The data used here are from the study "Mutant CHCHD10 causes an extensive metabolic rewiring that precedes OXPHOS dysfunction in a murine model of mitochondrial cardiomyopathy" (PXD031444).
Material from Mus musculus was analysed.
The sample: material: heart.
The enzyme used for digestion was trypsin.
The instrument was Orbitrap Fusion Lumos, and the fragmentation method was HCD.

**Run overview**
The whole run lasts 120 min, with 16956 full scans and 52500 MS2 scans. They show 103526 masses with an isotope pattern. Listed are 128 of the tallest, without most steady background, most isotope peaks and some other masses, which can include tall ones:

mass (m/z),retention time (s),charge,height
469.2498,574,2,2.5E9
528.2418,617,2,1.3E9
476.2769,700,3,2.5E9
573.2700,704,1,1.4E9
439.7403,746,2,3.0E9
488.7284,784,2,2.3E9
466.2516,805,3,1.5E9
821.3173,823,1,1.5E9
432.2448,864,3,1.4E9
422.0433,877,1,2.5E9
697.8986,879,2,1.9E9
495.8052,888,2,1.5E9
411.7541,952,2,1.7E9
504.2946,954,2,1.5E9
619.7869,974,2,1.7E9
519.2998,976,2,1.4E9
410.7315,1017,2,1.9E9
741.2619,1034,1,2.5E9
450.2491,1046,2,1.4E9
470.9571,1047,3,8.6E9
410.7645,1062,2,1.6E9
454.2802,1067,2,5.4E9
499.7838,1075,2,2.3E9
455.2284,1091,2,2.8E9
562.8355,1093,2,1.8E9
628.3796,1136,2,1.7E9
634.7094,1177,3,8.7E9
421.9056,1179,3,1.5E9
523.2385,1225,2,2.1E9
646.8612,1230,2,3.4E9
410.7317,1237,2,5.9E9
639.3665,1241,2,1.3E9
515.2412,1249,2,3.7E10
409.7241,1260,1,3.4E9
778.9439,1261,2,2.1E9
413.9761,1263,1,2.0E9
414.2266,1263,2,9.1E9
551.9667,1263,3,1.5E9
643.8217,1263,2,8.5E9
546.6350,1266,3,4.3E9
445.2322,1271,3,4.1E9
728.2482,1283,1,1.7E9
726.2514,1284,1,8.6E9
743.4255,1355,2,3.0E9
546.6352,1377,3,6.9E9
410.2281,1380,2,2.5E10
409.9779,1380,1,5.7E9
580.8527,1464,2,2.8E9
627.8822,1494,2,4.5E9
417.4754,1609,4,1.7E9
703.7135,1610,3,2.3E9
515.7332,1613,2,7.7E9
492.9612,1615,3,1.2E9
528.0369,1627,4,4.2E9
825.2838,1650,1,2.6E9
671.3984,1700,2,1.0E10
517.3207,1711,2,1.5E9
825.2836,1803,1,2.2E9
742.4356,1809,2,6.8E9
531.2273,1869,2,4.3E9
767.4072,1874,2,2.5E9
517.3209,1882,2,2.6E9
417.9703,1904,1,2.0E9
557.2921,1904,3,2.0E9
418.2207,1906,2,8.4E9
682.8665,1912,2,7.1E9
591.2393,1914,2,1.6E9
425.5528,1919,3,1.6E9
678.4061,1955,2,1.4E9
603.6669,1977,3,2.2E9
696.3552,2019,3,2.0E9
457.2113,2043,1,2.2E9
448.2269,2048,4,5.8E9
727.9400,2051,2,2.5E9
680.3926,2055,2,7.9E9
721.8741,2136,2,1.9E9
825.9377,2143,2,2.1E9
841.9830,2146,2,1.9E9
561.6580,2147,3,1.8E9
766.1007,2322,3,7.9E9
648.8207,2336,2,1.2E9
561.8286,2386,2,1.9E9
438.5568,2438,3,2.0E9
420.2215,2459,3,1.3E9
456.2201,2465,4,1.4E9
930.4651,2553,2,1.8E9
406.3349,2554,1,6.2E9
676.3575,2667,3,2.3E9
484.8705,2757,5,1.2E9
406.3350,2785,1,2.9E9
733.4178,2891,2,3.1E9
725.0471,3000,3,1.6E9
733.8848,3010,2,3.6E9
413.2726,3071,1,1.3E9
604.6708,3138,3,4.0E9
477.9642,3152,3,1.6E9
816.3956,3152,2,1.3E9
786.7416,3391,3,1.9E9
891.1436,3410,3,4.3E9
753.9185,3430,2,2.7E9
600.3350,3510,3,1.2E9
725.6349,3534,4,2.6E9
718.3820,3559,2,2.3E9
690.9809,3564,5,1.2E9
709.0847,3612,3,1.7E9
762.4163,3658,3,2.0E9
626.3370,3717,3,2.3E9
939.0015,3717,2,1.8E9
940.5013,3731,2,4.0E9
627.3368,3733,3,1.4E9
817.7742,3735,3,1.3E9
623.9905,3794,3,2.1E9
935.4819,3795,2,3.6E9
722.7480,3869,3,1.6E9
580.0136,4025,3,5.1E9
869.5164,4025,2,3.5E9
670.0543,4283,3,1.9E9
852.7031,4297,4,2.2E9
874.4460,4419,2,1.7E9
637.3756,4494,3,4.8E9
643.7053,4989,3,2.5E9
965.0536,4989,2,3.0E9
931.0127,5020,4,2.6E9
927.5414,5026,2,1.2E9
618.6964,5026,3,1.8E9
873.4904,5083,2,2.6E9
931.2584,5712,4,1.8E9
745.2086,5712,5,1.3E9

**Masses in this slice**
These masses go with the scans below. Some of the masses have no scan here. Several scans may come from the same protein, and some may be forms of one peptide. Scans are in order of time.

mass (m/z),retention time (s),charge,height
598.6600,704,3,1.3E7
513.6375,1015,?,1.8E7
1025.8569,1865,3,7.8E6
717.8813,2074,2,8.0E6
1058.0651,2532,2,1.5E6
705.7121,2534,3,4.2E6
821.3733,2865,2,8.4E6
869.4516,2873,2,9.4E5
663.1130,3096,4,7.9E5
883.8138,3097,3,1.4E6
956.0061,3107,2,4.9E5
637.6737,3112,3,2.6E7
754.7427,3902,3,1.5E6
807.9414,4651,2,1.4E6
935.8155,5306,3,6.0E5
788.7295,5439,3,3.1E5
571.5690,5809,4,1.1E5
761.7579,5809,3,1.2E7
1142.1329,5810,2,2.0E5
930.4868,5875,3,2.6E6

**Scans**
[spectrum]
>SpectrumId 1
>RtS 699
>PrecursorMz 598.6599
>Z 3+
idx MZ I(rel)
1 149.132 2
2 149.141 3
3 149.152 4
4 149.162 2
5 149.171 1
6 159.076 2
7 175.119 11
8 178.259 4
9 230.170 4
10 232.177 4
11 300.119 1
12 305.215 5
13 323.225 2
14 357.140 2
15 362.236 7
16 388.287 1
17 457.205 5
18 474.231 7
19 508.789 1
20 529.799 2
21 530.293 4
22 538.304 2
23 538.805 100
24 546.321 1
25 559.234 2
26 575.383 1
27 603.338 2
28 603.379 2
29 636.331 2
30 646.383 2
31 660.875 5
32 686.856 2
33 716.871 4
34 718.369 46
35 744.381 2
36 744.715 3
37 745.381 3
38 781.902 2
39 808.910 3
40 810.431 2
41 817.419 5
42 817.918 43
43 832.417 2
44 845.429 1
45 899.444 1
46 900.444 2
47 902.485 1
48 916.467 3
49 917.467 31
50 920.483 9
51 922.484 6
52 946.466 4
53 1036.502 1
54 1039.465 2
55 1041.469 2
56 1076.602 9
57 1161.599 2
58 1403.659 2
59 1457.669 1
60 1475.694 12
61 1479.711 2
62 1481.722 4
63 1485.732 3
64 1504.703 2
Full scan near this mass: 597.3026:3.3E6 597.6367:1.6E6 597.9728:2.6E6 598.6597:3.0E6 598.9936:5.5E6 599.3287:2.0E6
Best candidate: (tmtpro)-GPSGDP(ox)GK(tmtpro)P(ox)GER, probability 70%
Source protein: Collagen alpha-2(I) chain (Col1a2, Q01149), if the peptide is right
Peak labels: {"538.805": "y(7)(2+)", "718.369": "b(5)", "175.119": "y(1)", "1076.602": "y(7)", "362.236": "b(1)", "474.231": "y(4)", "660.875": "b(8)(2+)", "457.205": "y(4)-NH3", "305.215": "cleaved tag", "716.871": "y(11)(2+)", "530.293": "y(7)-NH3(2+)", "810.431": "b(11)(2+)", "357.140": "int(PSGD)", "603.379": "int(P(ox)GK(tmtpro))", "529.799": "y(7)-H2O(2+)", "603.338": "b(4)", "902.485": "int(P(ox)GK(tmtpro)P(ox)GE)", "300.119": "int(P(ox)GE)", "546.321": "b(3)"}

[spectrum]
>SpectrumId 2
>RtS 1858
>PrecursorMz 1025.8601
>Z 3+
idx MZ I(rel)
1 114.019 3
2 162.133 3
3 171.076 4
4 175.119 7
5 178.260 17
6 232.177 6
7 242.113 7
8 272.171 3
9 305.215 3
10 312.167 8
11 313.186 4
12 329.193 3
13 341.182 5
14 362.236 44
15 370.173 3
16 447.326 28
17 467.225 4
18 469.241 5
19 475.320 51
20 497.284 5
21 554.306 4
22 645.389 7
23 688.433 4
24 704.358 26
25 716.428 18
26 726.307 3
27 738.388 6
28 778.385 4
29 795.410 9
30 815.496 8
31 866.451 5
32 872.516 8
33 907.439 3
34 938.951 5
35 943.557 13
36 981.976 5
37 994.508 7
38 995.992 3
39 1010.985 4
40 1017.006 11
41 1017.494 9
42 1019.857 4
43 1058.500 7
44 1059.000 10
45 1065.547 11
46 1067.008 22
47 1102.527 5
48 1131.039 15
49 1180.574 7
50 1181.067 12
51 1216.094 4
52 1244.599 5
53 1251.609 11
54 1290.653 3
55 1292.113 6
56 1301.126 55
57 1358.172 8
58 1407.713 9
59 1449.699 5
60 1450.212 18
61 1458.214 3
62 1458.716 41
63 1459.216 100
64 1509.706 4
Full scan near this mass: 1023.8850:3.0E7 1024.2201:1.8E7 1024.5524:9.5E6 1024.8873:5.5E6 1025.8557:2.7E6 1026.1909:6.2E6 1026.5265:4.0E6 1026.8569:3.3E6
Best candidate: (tmtpro)-GIP(ox)GAVGAP(ox)GPAGASGDRGEAGAAGPSGPAGPR, probability 75%
Source protein: Collagen alpha-2(I) chain (Col1a2, Q01149), if the peptide is right
Peak labels: {"1301.126": "y(31)(2+)", "475.320": "b(2)", "362.236": "b(1)", "447.326": "a(2)", "704.358": "y(16)(2+)", "1067.008": "y(25)(2+)", "716.428": "b(5)", "1131.039": "y(27)(2+)", "943.557": "b(8)", "1181.067": "y(28)(2+)+i", "1251.609": "y(15)", "1065.547": "y(13)", "1059.000": "y(25)-NH3(2+)+i", "795.410": "y(9)", "1407.713": "y(16)", "872.516": "b(7)", "815.496": "b(6)", "312.167": "y(3)-NH3", "994.508": "y(12)", "1180.574": "y(28)(2+)", "242.113": "int(P(ox)GA)", "1058.500": "y(25)-NH3(2+)", "645.389": "b(4)", "175.119": "y(1)", "738.388": "y(8)", "1292.113": "y(31)-H2O(2+)", "1102.527": "y(26)(2+)", "981.976": "y(23)(2+)", "866.451": "y(10)", "341.182": "int(P(ox)GAV)", "1244.599": "y(30)(2+)", "497.284": "y(5)", "469.241": "int(P(ox)GAVGA)", "554.306": "y(6)", "1216.094": "y(29)(2+)", "467.225": "int(P(ox)GPAGA)", "171.076": "int(P(ox)G)", "688.433": "a(5)", "778.385": "y(9)-NH3", "1019.857": "precursor-H2O(3+)", "272.171": "y(2)", "329.193": "y(3)", "305.215": "cleaved tag"}

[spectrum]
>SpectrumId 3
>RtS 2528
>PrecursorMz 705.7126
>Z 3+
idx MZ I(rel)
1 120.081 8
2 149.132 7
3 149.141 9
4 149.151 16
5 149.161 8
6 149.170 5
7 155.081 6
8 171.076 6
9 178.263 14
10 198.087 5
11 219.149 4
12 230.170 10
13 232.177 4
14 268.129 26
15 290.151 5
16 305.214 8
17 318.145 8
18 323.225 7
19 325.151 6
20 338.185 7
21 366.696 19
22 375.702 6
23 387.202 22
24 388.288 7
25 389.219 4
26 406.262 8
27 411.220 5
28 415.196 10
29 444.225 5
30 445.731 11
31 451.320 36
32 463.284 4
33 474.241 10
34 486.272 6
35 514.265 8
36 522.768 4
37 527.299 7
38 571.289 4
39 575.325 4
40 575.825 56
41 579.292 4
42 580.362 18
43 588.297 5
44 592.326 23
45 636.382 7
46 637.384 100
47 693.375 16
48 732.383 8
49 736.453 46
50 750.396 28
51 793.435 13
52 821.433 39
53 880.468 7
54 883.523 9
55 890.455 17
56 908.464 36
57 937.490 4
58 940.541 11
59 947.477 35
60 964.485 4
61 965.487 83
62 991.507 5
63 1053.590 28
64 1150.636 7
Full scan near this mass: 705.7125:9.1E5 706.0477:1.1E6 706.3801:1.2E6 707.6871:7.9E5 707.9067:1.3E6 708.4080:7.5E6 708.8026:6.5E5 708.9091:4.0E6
Best candidate: (tmtpro)-TGETGASGPP(ox)GFVGEK(tmtpro), probability 90%
Source protein: Collagen alpha-2(I) chain (Col1a2, Q01149)
Peak labels: {"637.384": "y(3)", "965.487": "b(8)", "575.825": "y(8)(2+)", "736.453": "y(4)", "821.433": "b(6)", "451.320": "y(1)", "908.464": "b(7)", "947.477": "b(8)-H2O", "750.396": "b(5)", "1053.590": "y(7)", "268.129": "int(GPP(ox))", "592.326": "b(3)", "580.362": "y(2)", "890.455": "b(7)-H2O", "693.375": "b(4)", "793.435": "a(6)", "940.541": "y(6)", "415.196": "int(PP(ox)GF)", "883.523": "y(5)", "514.265": "int(PP(ox)GFV)", "120.081": "imm. F", "318.145": "int(P(ox)GF)", "406.262": "b(1)", "305.214": "cleaved tag", "732.383": "b(5)-H2O", "1150.636": "y(8)", "527.299": "y(7)(2+)", "880.468": "a(7)", "325.151": "int(GPP(ox)G)", "155.081": "int(GP)", "171.076": "int(P(ox)G)", "571.289": "int(PP(ox)GFVG)", "463.284": "b(2)", "937.490": "a(8)"}

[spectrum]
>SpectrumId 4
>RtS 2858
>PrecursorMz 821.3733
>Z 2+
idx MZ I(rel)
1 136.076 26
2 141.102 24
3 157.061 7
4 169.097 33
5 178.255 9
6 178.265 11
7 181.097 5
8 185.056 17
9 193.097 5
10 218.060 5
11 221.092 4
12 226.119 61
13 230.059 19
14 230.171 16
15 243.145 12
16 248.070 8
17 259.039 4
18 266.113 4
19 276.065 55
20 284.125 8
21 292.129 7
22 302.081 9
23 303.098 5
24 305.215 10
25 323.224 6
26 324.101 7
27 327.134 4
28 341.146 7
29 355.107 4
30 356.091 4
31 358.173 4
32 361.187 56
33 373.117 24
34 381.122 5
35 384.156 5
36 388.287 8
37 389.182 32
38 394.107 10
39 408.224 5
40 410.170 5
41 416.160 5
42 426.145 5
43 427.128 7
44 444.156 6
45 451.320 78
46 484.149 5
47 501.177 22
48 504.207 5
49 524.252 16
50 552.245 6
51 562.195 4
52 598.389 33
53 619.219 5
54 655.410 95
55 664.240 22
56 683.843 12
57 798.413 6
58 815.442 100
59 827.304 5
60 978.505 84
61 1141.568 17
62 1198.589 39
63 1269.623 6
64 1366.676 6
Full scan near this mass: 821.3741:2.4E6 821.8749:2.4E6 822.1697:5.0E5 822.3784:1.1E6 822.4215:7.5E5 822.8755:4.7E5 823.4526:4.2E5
Best candidate: C(cam)DPAGYYC(cam)GFK(tmtpro), probability 99%
Source protein: Proteasome subunit alpha type-6 (Psma6, Q9QUM9)
Peak labels: {"815.442": "y(4)", "655.410": "y(3)", "978.505": "y(5)", "451.320": "y(1)", "226.119": "int(PAG)", "276.065": "b(2)", "1198.589": "y(7)", "169.097": "int(PA)", "598.389": "y(2)", "389.182": "int(PAGY)", "136.076": "imm. Y", "373.117": "b(3)", "141.102": "int(PA-CO)", "501.177": "b(5)", "664.240": "b(6)", "1141.568": "y(6)", "683.843": "y(9)(2+)", "305.215": "cleaved tag", "284.125": "int(DPA)", "248.070": "a(2)", "292.129": "int(AGY)", "341.146": "int(DPAG)", "324.101": "int(YC(cam))", "1269.623": "y(8)", "1366.676": "y(9)", "552.245": "int(PAGYY)", "798.413": "y(4)-NH3", "444.156": "b(4)", "193.097": "int(GY-CO)", "426.145": "b(4)-H2O", "384.156": "int(GYY)", "416.160": "a(4)", "827.304": "b(7)", "381.122": "int(YC(cam)G)", "218.060": "int(C(cam)G)", "355.107": "b(3)-H2O", "221.092": "int(GY)", "327.134": "int(YY)"}

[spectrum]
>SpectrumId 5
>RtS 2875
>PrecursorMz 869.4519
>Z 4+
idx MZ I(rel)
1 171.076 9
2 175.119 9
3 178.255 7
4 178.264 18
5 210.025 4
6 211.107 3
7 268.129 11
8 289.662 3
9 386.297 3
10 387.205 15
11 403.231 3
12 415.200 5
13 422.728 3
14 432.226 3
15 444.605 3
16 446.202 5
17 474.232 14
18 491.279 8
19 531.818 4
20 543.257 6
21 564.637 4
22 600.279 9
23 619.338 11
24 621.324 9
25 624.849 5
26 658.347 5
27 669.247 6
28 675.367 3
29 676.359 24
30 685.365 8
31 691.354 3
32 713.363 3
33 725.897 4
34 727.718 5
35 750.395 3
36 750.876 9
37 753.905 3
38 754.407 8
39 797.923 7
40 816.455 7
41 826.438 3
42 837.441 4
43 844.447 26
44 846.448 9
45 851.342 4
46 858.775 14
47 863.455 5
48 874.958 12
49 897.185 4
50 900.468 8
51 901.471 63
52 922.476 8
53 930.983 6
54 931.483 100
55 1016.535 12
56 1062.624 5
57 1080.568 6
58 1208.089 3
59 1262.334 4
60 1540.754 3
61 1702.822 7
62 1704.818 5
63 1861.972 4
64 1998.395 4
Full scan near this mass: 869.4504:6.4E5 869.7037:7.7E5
Best candidate: (tmtpro)-GEQGPAGPP(ox)GFQGLP(ox)GPSGTTGEVGK(tmtpro)P(ox)GER, probability 70%
Source protein: Collagen alpha-2(I) chain (Col1a2, Q01149), if the peptide is right
Peak labels: {"931.483": "y(16)(2+)", "901.471": "b(7)", "844.447": "b(6)", "676.359": "b(4)", "474.232": "y(4)", "858.775": "y(23)(3+)", "874.958": "y(15)(2+)", "1016.535": "y(18)(2+)", "619.338": "b(3)", "268.129": "int(GPP(ox))", "846.448": "y(14)(2+)", "600.279": "int(PP(ox)GFQG)", "175.119": "y(1)", "171.076": "int(P(ox)G)", "621.324": "y(16)(3+)", "922.476": "y(16)-H2O(2+)", "491.279": "b(2)", "754.407": "y(12)(2+)", "816.455": "a(6)", "797.923": "y(13)(2+)", "543.257": "int(PP(ox)GFQ)", "1080.568": "y(19)(2+)", "415.200": "int(PP(ox)GF)", "624.849": "y(9)(2+)", "1062.624": "y(7)", "658.347": "b(4)-H2O", "446.202": "int(P(ox)GFQ)", "837.441": "y(14)-H2O(2+)", "564.637": "y(14)(3+)", "531.818": "y(7)(2+)", "1861.972": "y(16)", "725.897": "y(11)(2+)", "211.107": "int(PP(ox))", "675.367": "y(10)(2+)"}

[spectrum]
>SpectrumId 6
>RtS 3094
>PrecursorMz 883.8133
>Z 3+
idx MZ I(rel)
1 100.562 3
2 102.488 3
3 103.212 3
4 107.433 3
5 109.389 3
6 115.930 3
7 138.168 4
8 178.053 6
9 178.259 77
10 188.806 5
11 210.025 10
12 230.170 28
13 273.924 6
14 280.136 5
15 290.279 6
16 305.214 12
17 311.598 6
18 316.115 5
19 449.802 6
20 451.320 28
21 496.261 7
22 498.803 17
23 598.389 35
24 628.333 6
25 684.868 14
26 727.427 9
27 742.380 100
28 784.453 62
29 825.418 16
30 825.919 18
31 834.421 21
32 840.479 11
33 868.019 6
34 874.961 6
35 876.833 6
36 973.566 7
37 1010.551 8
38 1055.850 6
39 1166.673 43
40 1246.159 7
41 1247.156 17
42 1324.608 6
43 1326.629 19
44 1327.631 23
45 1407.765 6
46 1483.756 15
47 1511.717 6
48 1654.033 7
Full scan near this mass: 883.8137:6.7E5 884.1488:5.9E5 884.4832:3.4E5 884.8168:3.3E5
Best candidate: (tmtpro)-GK(tmtpro)SDENEDPSVVGEFK(tmtpro), probability 99%
Source protein: Myoferlin (Myof, Q69ZN7)
Peak labels: {"742.380": "b(8)(2+)", "784.453": "y(4)", "1166.673": "y(8)", "598.389": "y(2)", "451.320": "y(1)", "834.421": "b(10)(2+)", "825.919": "b(10)-H2O(2+)+i", "498.803": "b(4)(2+)", "825.418": "b(10)-H2O(2+)", "1483.756": "b(8)", "684.868": "b(7)(2+)", "305.214": "cleaved tag", "727.427": "y(3)"}

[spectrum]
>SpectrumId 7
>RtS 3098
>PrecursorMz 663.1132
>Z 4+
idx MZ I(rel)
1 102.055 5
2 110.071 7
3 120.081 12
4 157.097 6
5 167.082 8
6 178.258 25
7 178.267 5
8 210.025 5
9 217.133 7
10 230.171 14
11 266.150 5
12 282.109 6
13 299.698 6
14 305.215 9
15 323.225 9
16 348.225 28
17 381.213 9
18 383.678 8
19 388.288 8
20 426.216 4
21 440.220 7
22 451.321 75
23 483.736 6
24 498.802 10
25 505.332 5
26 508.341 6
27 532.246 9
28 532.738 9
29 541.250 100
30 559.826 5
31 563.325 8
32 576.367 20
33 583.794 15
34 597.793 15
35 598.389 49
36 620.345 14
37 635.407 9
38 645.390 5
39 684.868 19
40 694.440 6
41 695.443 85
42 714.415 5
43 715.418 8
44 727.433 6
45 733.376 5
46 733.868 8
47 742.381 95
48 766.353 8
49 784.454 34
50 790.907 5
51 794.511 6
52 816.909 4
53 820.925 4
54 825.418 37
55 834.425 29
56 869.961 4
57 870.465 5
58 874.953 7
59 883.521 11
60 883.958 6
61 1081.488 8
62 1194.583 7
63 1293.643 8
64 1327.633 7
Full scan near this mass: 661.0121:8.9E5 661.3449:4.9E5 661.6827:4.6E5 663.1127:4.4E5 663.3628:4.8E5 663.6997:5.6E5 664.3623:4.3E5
Same neutral mass as scan 6, at another charge and at about the same time. Recurring here: that scan's b(4)(2+), b(7)(2+), b(8)(2+), b(10)(2+), y(1), y(2), y(3) and y(4).
Best candidate: (tmtpro)-GK(tmtpro)SDENEDPSVVGEFK(tmtpro), probability 99%
Source protein: Myoferlin (Myof, Q69ZN7)
Peak labels: {"742.381": "b(8)(2+)", "451.321": "y(1)", "598.389": "y(2)", "825.418": "b(10)-H2O(2+)", "784.454": "y(4)", "834.425": "b(10)(2+)", "684.868": "b(7)(2+)", "620.345": "b(6)(2+)", "120.081": "imm. F", "883.521": "y(5)", "498.802": "b(4)(2+)", "305.215": "cleaved tag", "733.868": "b(8)-NH3(2+)", "563.325": "b(5)(2+)", "874.953": "b(11)-H2O(2+)", "727.433": "y(3)", "299.698": "y(2)(2+)", "883.958": "b(11)(2+)", "157.097": "int(VG)", "733.376": "b(8)-H2O(2+)", "790.907": "b(9)(2+)", "102.055": "imm. E"}

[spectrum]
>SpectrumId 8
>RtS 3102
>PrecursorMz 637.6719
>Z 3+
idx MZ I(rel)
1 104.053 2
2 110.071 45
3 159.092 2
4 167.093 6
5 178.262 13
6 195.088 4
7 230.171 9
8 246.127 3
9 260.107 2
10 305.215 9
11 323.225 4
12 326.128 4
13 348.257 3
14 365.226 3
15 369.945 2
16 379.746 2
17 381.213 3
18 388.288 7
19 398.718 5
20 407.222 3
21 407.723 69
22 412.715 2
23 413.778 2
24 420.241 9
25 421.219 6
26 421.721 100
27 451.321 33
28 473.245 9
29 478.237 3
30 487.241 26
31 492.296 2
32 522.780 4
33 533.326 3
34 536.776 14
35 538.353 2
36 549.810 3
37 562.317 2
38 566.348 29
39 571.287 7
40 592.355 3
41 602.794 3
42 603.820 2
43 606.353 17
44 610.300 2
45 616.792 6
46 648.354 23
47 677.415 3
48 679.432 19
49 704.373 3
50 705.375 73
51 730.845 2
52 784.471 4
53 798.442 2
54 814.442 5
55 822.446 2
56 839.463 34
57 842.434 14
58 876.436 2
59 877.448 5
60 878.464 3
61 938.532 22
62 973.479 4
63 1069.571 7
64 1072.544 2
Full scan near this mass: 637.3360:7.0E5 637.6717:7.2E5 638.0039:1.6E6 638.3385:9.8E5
Best candidate: (tmtpro)-DIDGHMVC(cam)LDK(tmtpro), probability 99%
Source protein: Phospholipid hydroperoxide glutathione peroxidase GPX4 (Gpx4, O70325)
Peak labels: {"421.721": "b(5)(2+)", "705.375": "b(4)", "110.071": "imm. H", "839.463": "y(4)", "451.321": "y(1)", "566.348": "y(2)", "487.241": "b(6)(2+)", "648.354": "b(3)", "938.532": "y(5)", "679.432": "y(3)", "536.776": "b(7)(2+)", "842.434": "b(5)", "420.241": "b(1)", "305.215": "cleaved tag", "1069.571": "y(6)", "616.792": "b(8)(2+)", "167.093": "int(GH-CO)", "814.442": "a(5)", "973.479": "b(6)", "195.088": "int(GH)", "326.128": "int(GHM)", "533.326": "b(2)", "478.237": "b(6)-H2O(2+)", "1072.544": "b(7)", "104.053": "imm. M", "260.107": "int(VC(cam))", "730.845": "b(10)(2+)", "412.715": "b(5)-H2O(2+)", "603.820": "y(7)(2+)"}

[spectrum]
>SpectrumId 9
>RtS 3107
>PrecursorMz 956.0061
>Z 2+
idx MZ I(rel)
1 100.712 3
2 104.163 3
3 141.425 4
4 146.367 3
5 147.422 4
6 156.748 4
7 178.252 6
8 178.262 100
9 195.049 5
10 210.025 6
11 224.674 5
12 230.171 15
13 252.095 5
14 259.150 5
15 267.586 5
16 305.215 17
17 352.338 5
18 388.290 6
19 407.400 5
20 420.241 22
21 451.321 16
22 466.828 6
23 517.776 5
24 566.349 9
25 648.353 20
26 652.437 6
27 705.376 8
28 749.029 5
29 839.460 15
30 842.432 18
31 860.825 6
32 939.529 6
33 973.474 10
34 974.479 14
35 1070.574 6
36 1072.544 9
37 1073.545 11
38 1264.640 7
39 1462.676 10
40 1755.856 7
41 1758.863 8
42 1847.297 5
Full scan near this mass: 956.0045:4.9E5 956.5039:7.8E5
Same neutral mass as scan 8, at another charge and at about the same time. Recurring here: that scan's b(3), b(4), b(5), b(6), b(7), y(1), y(2) and y(4).
Best candidate: (tmtpro)-DIDGHMVC(cam)LDK(tmtpro), probability 99%
Source protein: Phospholipid hydroperoxide glutathione peroxidase GPX4 (Gpx4, O70325)
Peak labels: {"420.241": "b(1)", "648.353": "b(3)", "842.432": "b(5)", "305.215": "cleaved tag", "451.321": "y(1)", "839.460": "y(4)", "1073.545": "b(7)+i", "973.474": "b(6)", "1072.544": "b(7)", "566.349": "y(2)", "705.376": "b(4)"}

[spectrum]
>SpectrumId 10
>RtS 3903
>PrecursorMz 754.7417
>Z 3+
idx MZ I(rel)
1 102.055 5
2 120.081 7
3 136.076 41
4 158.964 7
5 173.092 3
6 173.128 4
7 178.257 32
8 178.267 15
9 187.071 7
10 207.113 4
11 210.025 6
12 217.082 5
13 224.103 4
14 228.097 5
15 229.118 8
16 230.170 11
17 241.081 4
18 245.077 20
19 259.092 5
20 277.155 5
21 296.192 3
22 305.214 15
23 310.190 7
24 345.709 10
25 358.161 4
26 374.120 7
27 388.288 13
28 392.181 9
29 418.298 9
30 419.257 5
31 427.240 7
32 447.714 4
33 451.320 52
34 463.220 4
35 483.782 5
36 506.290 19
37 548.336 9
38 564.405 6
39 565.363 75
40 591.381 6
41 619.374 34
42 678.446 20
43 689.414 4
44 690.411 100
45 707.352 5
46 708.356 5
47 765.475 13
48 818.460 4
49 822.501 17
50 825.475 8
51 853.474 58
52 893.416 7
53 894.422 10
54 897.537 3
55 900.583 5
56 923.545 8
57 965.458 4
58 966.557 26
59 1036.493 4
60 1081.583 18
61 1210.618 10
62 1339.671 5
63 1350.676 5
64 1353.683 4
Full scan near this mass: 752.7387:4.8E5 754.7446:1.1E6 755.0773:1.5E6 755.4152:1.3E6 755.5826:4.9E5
Best candidate: (tmtpro)-NSIAYLDEETGSLNK(tmtpro), probability 99%
Source protein: Collagen alpha-2(I) chain (Col1a2, Q01149)
Peak labels: {"690.411": "b(4)", "565.363": "y(2)", "853.474": "b(5)", "451.320": "y(1)", "136.076": "imm. Y", "619.374": "b(3)", "966.557": "b(6)", "245.077": "int(DE)", "678.446": "y(3)", "506.290": "b(2)", "1081.583": "b(7)", "822.501": "y(5)", "305.214": "cleaved tag", "765.475": "y(4)", "1210.618": "b(8)", "548.336": "y(2)-NH3", "392.181": "int(YLD)", "923.545": "y(6)", "229.118": "int(LD)", "825.475": "a(5)", "374.120": "int(DEE)", "591.381": "a(3)", "419.257": "b(1)", "1339.671": "b(9)", "259.092": "int(EE)", "277.155": "int(YL)", "217.082": "int(DE-CO)", "102.055": "imm. E", "463.220": "int(AYLD)", "241.081": "int(EE-H2O)", "358.161": "int(LDE)"}

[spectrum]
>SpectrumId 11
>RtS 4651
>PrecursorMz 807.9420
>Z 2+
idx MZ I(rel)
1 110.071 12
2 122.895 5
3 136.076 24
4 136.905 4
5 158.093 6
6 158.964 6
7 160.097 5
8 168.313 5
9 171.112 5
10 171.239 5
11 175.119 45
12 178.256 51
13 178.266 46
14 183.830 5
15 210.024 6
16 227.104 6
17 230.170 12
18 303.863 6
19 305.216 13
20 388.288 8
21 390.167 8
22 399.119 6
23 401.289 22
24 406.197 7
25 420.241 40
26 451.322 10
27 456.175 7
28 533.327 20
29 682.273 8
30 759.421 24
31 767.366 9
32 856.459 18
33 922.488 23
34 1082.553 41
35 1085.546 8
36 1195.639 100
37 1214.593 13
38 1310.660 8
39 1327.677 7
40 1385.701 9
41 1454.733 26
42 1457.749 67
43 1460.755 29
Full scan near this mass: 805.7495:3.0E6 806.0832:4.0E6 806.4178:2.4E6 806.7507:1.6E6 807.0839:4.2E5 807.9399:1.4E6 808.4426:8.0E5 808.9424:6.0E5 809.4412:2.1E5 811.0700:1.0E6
Best candidate: (tmtpro)-DLPEYYELIR, probability 99%
Source protein: SWI/SNF-related matrix-associated actin-dependent regulator of chromatin subfamily A member 2 (Smarca2, Q6DIC0)
Peak labels: {"1195.639": "y(9)", "175.119": "y(1)", "1082.553": "y(8)", "420.241": "b(1)", "759.421": "b(4)", "136.076": "imm. Y", "922.488": "b(5)", "401.289": "y(3)", "533.327": "b(2)", "856.459": "y(6)", "1214.593": "b(7)", "305.216": "cleaved tag", "390.167": "int(PEY)", "1085.546": "b(6)", "682.273": "int(PEYYE)", "1327.677": "b(8)", "456.175": "int(EYY)", "406.197": "int(YEL)", "158.093": "y(1)-NH3", "227.104": "int(PE)"}

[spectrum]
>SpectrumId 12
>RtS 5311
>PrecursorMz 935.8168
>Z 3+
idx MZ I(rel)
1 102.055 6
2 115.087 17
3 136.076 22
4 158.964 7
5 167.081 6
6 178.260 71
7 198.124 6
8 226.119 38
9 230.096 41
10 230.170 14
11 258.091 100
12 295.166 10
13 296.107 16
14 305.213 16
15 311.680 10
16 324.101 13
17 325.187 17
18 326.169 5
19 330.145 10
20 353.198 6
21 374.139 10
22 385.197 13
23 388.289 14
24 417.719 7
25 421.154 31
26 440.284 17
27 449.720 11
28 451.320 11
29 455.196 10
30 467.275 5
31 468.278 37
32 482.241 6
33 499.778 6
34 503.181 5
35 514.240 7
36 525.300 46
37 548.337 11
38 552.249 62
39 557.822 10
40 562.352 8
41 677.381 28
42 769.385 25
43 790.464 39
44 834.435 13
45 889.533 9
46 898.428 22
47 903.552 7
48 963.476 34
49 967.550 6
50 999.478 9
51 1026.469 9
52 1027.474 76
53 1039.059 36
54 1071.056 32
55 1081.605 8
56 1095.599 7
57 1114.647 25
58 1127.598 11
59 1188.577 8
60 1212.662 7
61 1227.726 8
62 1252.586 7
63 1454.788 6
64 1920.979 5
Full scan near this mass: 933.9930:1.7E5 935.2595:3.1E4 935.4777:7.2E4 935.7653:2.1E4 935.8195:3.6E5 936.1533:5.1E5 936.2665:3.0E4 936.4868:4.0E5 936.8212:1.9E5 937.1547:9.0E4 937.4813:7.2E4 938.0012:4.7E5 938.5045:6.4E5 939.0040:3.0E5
Best candidate: (tmtpro)-YGPM(ox)EEPQVIEK(tmtpro)DLPC(cam)YL, probability 99%
Source protein: Phospholipid hydroperoxide glutathione peroxidase GPX4 (Gpx4, O70325)
Peak labels: {"1027.474": "b(6)", "552.249": "y(4)", "525.300": "b(2)", "790.464": "int(IEK(tmtpro)D)", "468.278": "b(1)", "963.476": "b(6)-CH4SO", "1071.056": "b(13)(2+)", "421.154": "int(PC(cam)Y)", "677.381": "int(EK(tmtpro)D)", "769.385": "b(4)", "898.428": "b(5)", "136.076": "imm. Y", "440.284": "a(1)", "325.187": "int(PQV)", "305.213": "cleaved tag", "834.435": "b(5)-CH4SO", "1127.598": "b(14)(2+)", "295.166": "y(2)", "374.139": "int(PM(ox)E)", "455.196": "y(3)", "999.478": "a(6)", "1212.662": "y(7)", "1252.586": "b(8)", "1454.788": "y(9)", "102.055": "imm. E", "503.181": "int(PM(ox)EE)", "326.169": "int(DLP)"}

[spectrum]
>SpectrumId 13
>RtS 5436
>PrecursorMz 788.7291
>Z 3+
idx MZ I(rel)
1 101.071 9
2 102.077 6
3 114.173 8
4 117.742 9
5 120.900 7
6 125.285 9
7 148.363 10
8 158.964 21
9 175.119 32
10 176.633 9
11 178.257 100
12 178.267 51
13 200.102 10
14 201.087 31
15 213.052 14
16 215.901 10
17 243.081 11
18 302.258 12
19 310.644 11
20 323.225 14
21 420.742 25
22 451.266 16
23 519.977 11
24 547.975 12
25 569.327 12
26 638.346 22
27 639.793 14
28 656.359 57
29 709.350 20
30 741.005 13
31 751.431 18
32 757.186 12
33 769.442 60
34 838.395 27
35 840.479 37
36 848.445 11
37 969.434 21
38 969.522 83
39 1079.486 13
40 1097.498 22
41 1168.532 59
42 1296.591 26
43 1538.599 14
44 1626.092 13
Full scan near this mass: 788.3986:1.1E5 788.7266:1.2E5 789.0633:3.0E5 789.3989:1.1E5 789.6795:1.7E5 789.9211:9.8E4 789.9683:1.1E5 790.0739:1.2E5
Best candidate: (tmtpro)-YTSIAEVQAQMEEEYLR, probability 99%
Source protein: Striatin-interacting protein 1 (Strip1, Q8C079)
Peak labels: {"969.522": "b(6)", "769.442": "b(4)", "1168.532": "y(9)", "656.359": "b(3)", "840.479": "b(5)", "175.119": "y(1)", "201.087": "int(AE)", "838.395": "y(6)", "1296.591": "y(10)", "638.346": "b(3)-H2O", "1097.498": "y(8)", "969.434": "y(7)", "709.350": "y(5)", "751.431": "b(4)-H2O", "451.266": "y(3)", "639.793": "y(10)-H2O(2+)", "1079.486": "y(8)-H2O", "569.327": "b(2)", "200.102": "int(QA)", "101.071": "imm. Q"}

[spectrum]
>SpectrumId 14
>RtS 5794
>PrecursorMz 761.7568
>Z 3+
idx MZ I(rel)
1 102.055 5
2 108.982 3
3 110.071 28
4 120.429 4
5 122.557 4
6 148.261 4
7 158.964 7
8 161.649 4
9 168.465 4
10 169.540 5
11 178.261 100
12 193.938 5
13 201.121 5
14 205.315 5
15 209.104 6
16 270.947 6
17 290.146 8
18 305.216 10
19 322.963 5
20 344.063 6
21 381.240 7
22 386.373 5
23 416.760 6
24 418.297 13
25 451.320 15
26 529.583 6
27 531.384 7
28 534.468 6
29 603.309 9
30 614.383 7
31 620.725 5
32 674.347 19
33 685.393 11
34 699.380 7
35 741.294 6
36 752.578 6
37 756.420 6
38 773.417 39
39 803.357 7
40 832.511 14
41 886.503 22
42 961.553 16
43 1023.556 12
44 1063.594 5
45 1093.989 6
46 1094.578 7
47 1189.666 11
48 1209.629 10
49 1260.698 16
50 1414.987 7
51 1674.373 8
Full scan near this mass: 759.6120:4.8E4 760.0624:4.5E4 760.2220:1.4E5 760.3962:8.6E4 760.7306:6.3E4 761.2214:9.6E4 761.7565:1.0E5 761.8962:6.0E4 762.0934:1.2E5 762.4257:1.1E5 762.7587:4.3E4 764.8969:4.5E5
Best candidate: (tmtpro)-ILTEAEIDAHLVALAERD, probability 99%
Source protein: Proteasome subunit alpha type-6 (Psma6, Q9QUM9)
Peak labels: {"773.417": "y(7)", "110.071": "imm. H", "886.503": "y(8)", "674.347": "y(6)", "961.553": "b(6)", "1260.698": "b(9)", "832.511": "b(5)", "418.297": "b(1)", "1023.556": "y(9)", "1189.666": "b(8)", "305.216": "cleaved tag", "1209.629": "y(11)", "603.309": "y(5)", "290.146": "y(2)", "531.384": "b(2)", "699.380": "b(10)(2+)", "209.104": "int(AH)", "102.055": "imm. E"}

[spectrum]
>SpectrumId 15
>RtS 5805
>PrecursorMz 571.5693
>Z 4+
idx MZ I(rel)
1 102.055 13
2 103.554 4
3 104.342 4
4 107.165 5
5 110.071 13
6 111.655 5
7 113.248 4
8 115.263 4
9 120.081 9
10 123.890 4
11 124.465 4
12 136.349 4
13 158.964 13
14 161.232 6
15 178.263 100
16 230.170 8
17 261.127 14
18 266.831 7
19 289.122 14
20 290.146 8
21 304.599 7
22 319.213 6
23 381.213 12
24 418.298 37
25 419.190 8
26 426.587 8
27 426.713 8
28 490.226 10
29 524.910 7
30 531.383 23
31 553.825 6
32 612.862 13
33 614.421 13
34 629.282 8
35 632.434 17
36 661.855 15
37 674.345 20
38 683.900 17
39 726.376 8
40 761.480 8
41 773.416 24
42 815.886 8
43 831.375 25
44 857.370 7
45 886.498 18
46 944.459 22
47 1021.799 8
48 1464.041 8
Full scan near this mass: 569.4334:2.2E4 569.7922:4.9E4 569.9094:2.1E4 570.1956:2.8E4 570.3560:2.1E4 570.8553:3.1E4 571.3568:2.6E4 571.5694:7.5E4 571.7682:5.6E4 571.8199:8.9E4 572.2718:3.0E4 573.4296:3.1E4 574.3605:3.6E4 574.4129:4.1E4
The same neutral mass as scan 14, at another charge and at about the same time. Recurring here: scan 14's b(1), b(2), y(2), y(6), y(7) and y(8).
Best candidate: (tmtpro)-ILTEAEIDAHLVALAERD, probability 99%
Source protein: Proteasome subunit alpha type-6 (Psma6, Q9QUM9)
Peak labels: {"418.298": "b(1)", "773.416": "y(7)", "531.383": "b(2)", "674.345": "y(6)", "886.498": "y(8)", "632.434": "b(3)", "661.855": "y(12)(2+)", "614.421": "b(3)-H2O", "110.071": "imm. H", "102.055": "imm. E", "490.226": "y(4)", "419.190": "y(3)", "761.480": "b(4)", "290.146": "y(2)", "726.376": "y(13)(2+)"}

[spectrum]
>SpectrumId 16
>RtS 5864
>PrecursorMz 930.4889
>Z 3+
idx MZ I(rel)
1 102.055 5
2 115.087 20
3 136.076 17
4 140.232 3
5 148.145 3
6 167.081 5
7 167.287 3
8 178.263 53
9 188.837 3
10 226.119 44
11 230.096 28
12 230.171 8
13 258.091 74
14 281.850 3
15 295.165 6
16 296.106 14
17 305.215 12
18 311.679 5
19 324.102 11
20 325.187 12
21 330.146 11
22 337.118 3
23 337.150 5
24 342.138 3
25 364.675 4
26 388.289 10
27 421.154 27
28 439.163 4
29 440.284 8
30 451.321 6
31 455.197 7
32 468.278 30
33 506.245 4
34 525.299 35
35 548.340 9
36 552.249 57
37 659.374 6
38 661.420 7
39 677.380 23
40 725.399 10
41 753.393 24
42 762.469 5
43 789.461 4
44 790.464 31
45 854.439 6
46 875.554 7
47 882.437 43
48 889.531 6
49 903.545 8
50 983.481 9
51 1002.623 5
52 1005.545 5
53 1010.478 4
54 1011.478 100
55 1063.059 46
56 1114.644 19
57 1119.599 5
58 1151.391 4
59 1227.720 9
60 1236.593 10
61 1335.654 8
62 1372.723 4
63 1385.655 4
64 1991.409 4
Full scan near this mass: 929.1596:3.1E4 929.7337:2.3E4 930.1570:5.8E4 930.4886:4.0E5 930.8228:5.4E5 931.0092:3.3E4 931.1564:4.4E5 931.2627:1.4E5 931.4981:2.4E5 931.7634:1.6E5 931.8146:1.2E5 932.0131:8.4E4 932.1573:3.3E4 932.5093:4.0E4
Against scan 12, this peptide measures about 15.98 Da lighter. The peaks in common include that scan's b(1), b(2), y(2), y(3) and y(4). Moved by the same mass, divided by the ion's charge: scan 12's b(4) to 753.393, b(5) to 882.437, b(6) to 1011.478, b(8) to 1236.593, b(13)(2+) to 1063.059.
Best candidate: (tmtpro)-YGPMEEPQVIEK(tmtpro)DLPC(cam)YL, probability 99%
Source protein: Phospholipid hydroperoxide glutathione peroxidase GPX4 (Gpx4, O70325)
Peak labels: {"1011.478": "b(6)", "258.091": "int(PC(cam))", "552.249": "y(4)", "1063.059": "b(13)(2+)", "226.119": "int(PQ)", "882.437": "b(5)", "525.299": "b(2)", "790.464": "int(IEK(tmtpro)D)", "468.278": "b(1)", "230.096": "int(PC(cam)-CO)", "421.154": "int(PC(cam)Y)", "753.393": "b(4)", "677.380": "int(EK(tmtpro)D)", "136.076": "imm. Y", "296.106": "int(C(cam)Y-CO)", "325.187": "int(PQV)", "305.215": "cleaved tag", "324.102": "int(C(cam)Y)", "1236.593": "b(8)", "725.399": "a(4)", "548.340": "int(K(tmtpro)D)", "983.481": "a(6)", "440.284": "a(1)", "1335.654": "b(9)", "455.197": "y(3)", "661.420": "int(K(tmtpro)DL)", "854.439": "a(5)", "295.165": "y(2)", "102.055": "imm. E", "1005.545": "b(12)(2+)", "1119.599": "b(14)(2+)"}

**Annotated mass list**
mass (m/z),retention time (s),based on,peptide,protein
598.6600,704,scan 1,(tmtpro)-GPSGDP(ox)GK(tmtpro)P(ox)GER (uncertain),"Col1a2, if the peptide is right"
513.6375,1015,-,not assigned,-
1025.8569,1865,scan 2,(tmtpro)-GIP(ox)GAVGAP(ox)GPAGASGDRGEAGAAGPSGPAGPR (uncertain),"Col1a2, if the peptide is right"
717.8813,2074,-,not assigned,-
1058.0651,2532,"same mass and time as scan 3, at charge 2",(tmtpro)-TGETGASGPP(ox)GFVGEK(tmtpro),Col1a2
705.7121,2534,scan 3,(tmtpro)-TGETGASGPP(ox)GFVGEK(tmtpro),Col1a2
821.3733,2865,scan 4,C(cam)DPAGYYC(cam)GFK(tmtpro),Psma6
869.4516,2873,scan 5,(tmtpro)-GEQGPAGPP(ox)GFQGLP(ox)GPSGTTGEVGK(tmtpro)P(ox)GER (uncertain),"Col1a2, if the peptide is right"
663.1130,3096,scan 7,(tmtpro)-GK(tmtpro)SDENEDPSVVGEFK(tmtpro),Myof
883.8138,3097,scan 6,(tmtpro)-GK(tmtpro)SDENEDPSVVGEFK(tmtpro),Myof
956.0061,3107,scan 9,(tmtpro)-DIDGHMVC(cam)LDK(tmtpro),Gpx4
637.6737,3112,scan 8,(tmtpro)-DIDGHMVC(cam)LDK(tmtpro),Gpx4
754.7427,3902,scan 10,(tmtpro)-NSIAYLDEETGSLNK(tmtpro),Col1a2
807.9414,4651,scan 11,(tmtpro)-DLPEYYELIR,Smarca2
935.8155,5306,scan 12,(tmtpro)-YGPM(ox)EEPQVIEK(tmtpro)DLPC(cam)YL,Gpx4
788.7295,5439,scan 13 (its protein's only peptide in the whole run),(tmtpro)-YTSIAEVQAQMEEEYLR,Strip1 (rests on one peptide)
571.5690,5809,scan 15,(tmtpro)-ILTEAEIDAHLVALAERD,Psma6
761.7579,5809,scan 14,(tmtpro)-ILTEAEIDAHLVALAERD,Psma6
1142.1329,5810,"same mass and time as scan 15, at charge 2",(tmtpro)-ILTEAEIDAHLVALAERD,Psma6
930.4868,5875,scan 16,(tmtpro)-YGPMEEPQVIEK(tmtpro)DLPC(cam)YL,Gpx4

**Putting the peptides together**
- Scans 3 and 10: 2 peptides of Collagen alpha-2(I) chain (Col1a2, Q01149). These scans cover residues 837-852 and 1280-1294 of its 1372 residues. Scans 1, 2 and 5 may belong here too.
- Scans 4, 14 and 15: 2 peptides of Proteasome subunit alpha type-6 (Psma6, Q9QUM9). These scans cover residues 154-164 and 229-246 of its 246 residues.
- Scans 8, 9, 12 and 16: 2 peptides of Phospholipid hydroperoxide glutathione peroxidase GPX4 (Gpx4, O70325). These scans cover residues 48-58 and 180-197 of its 197 residues.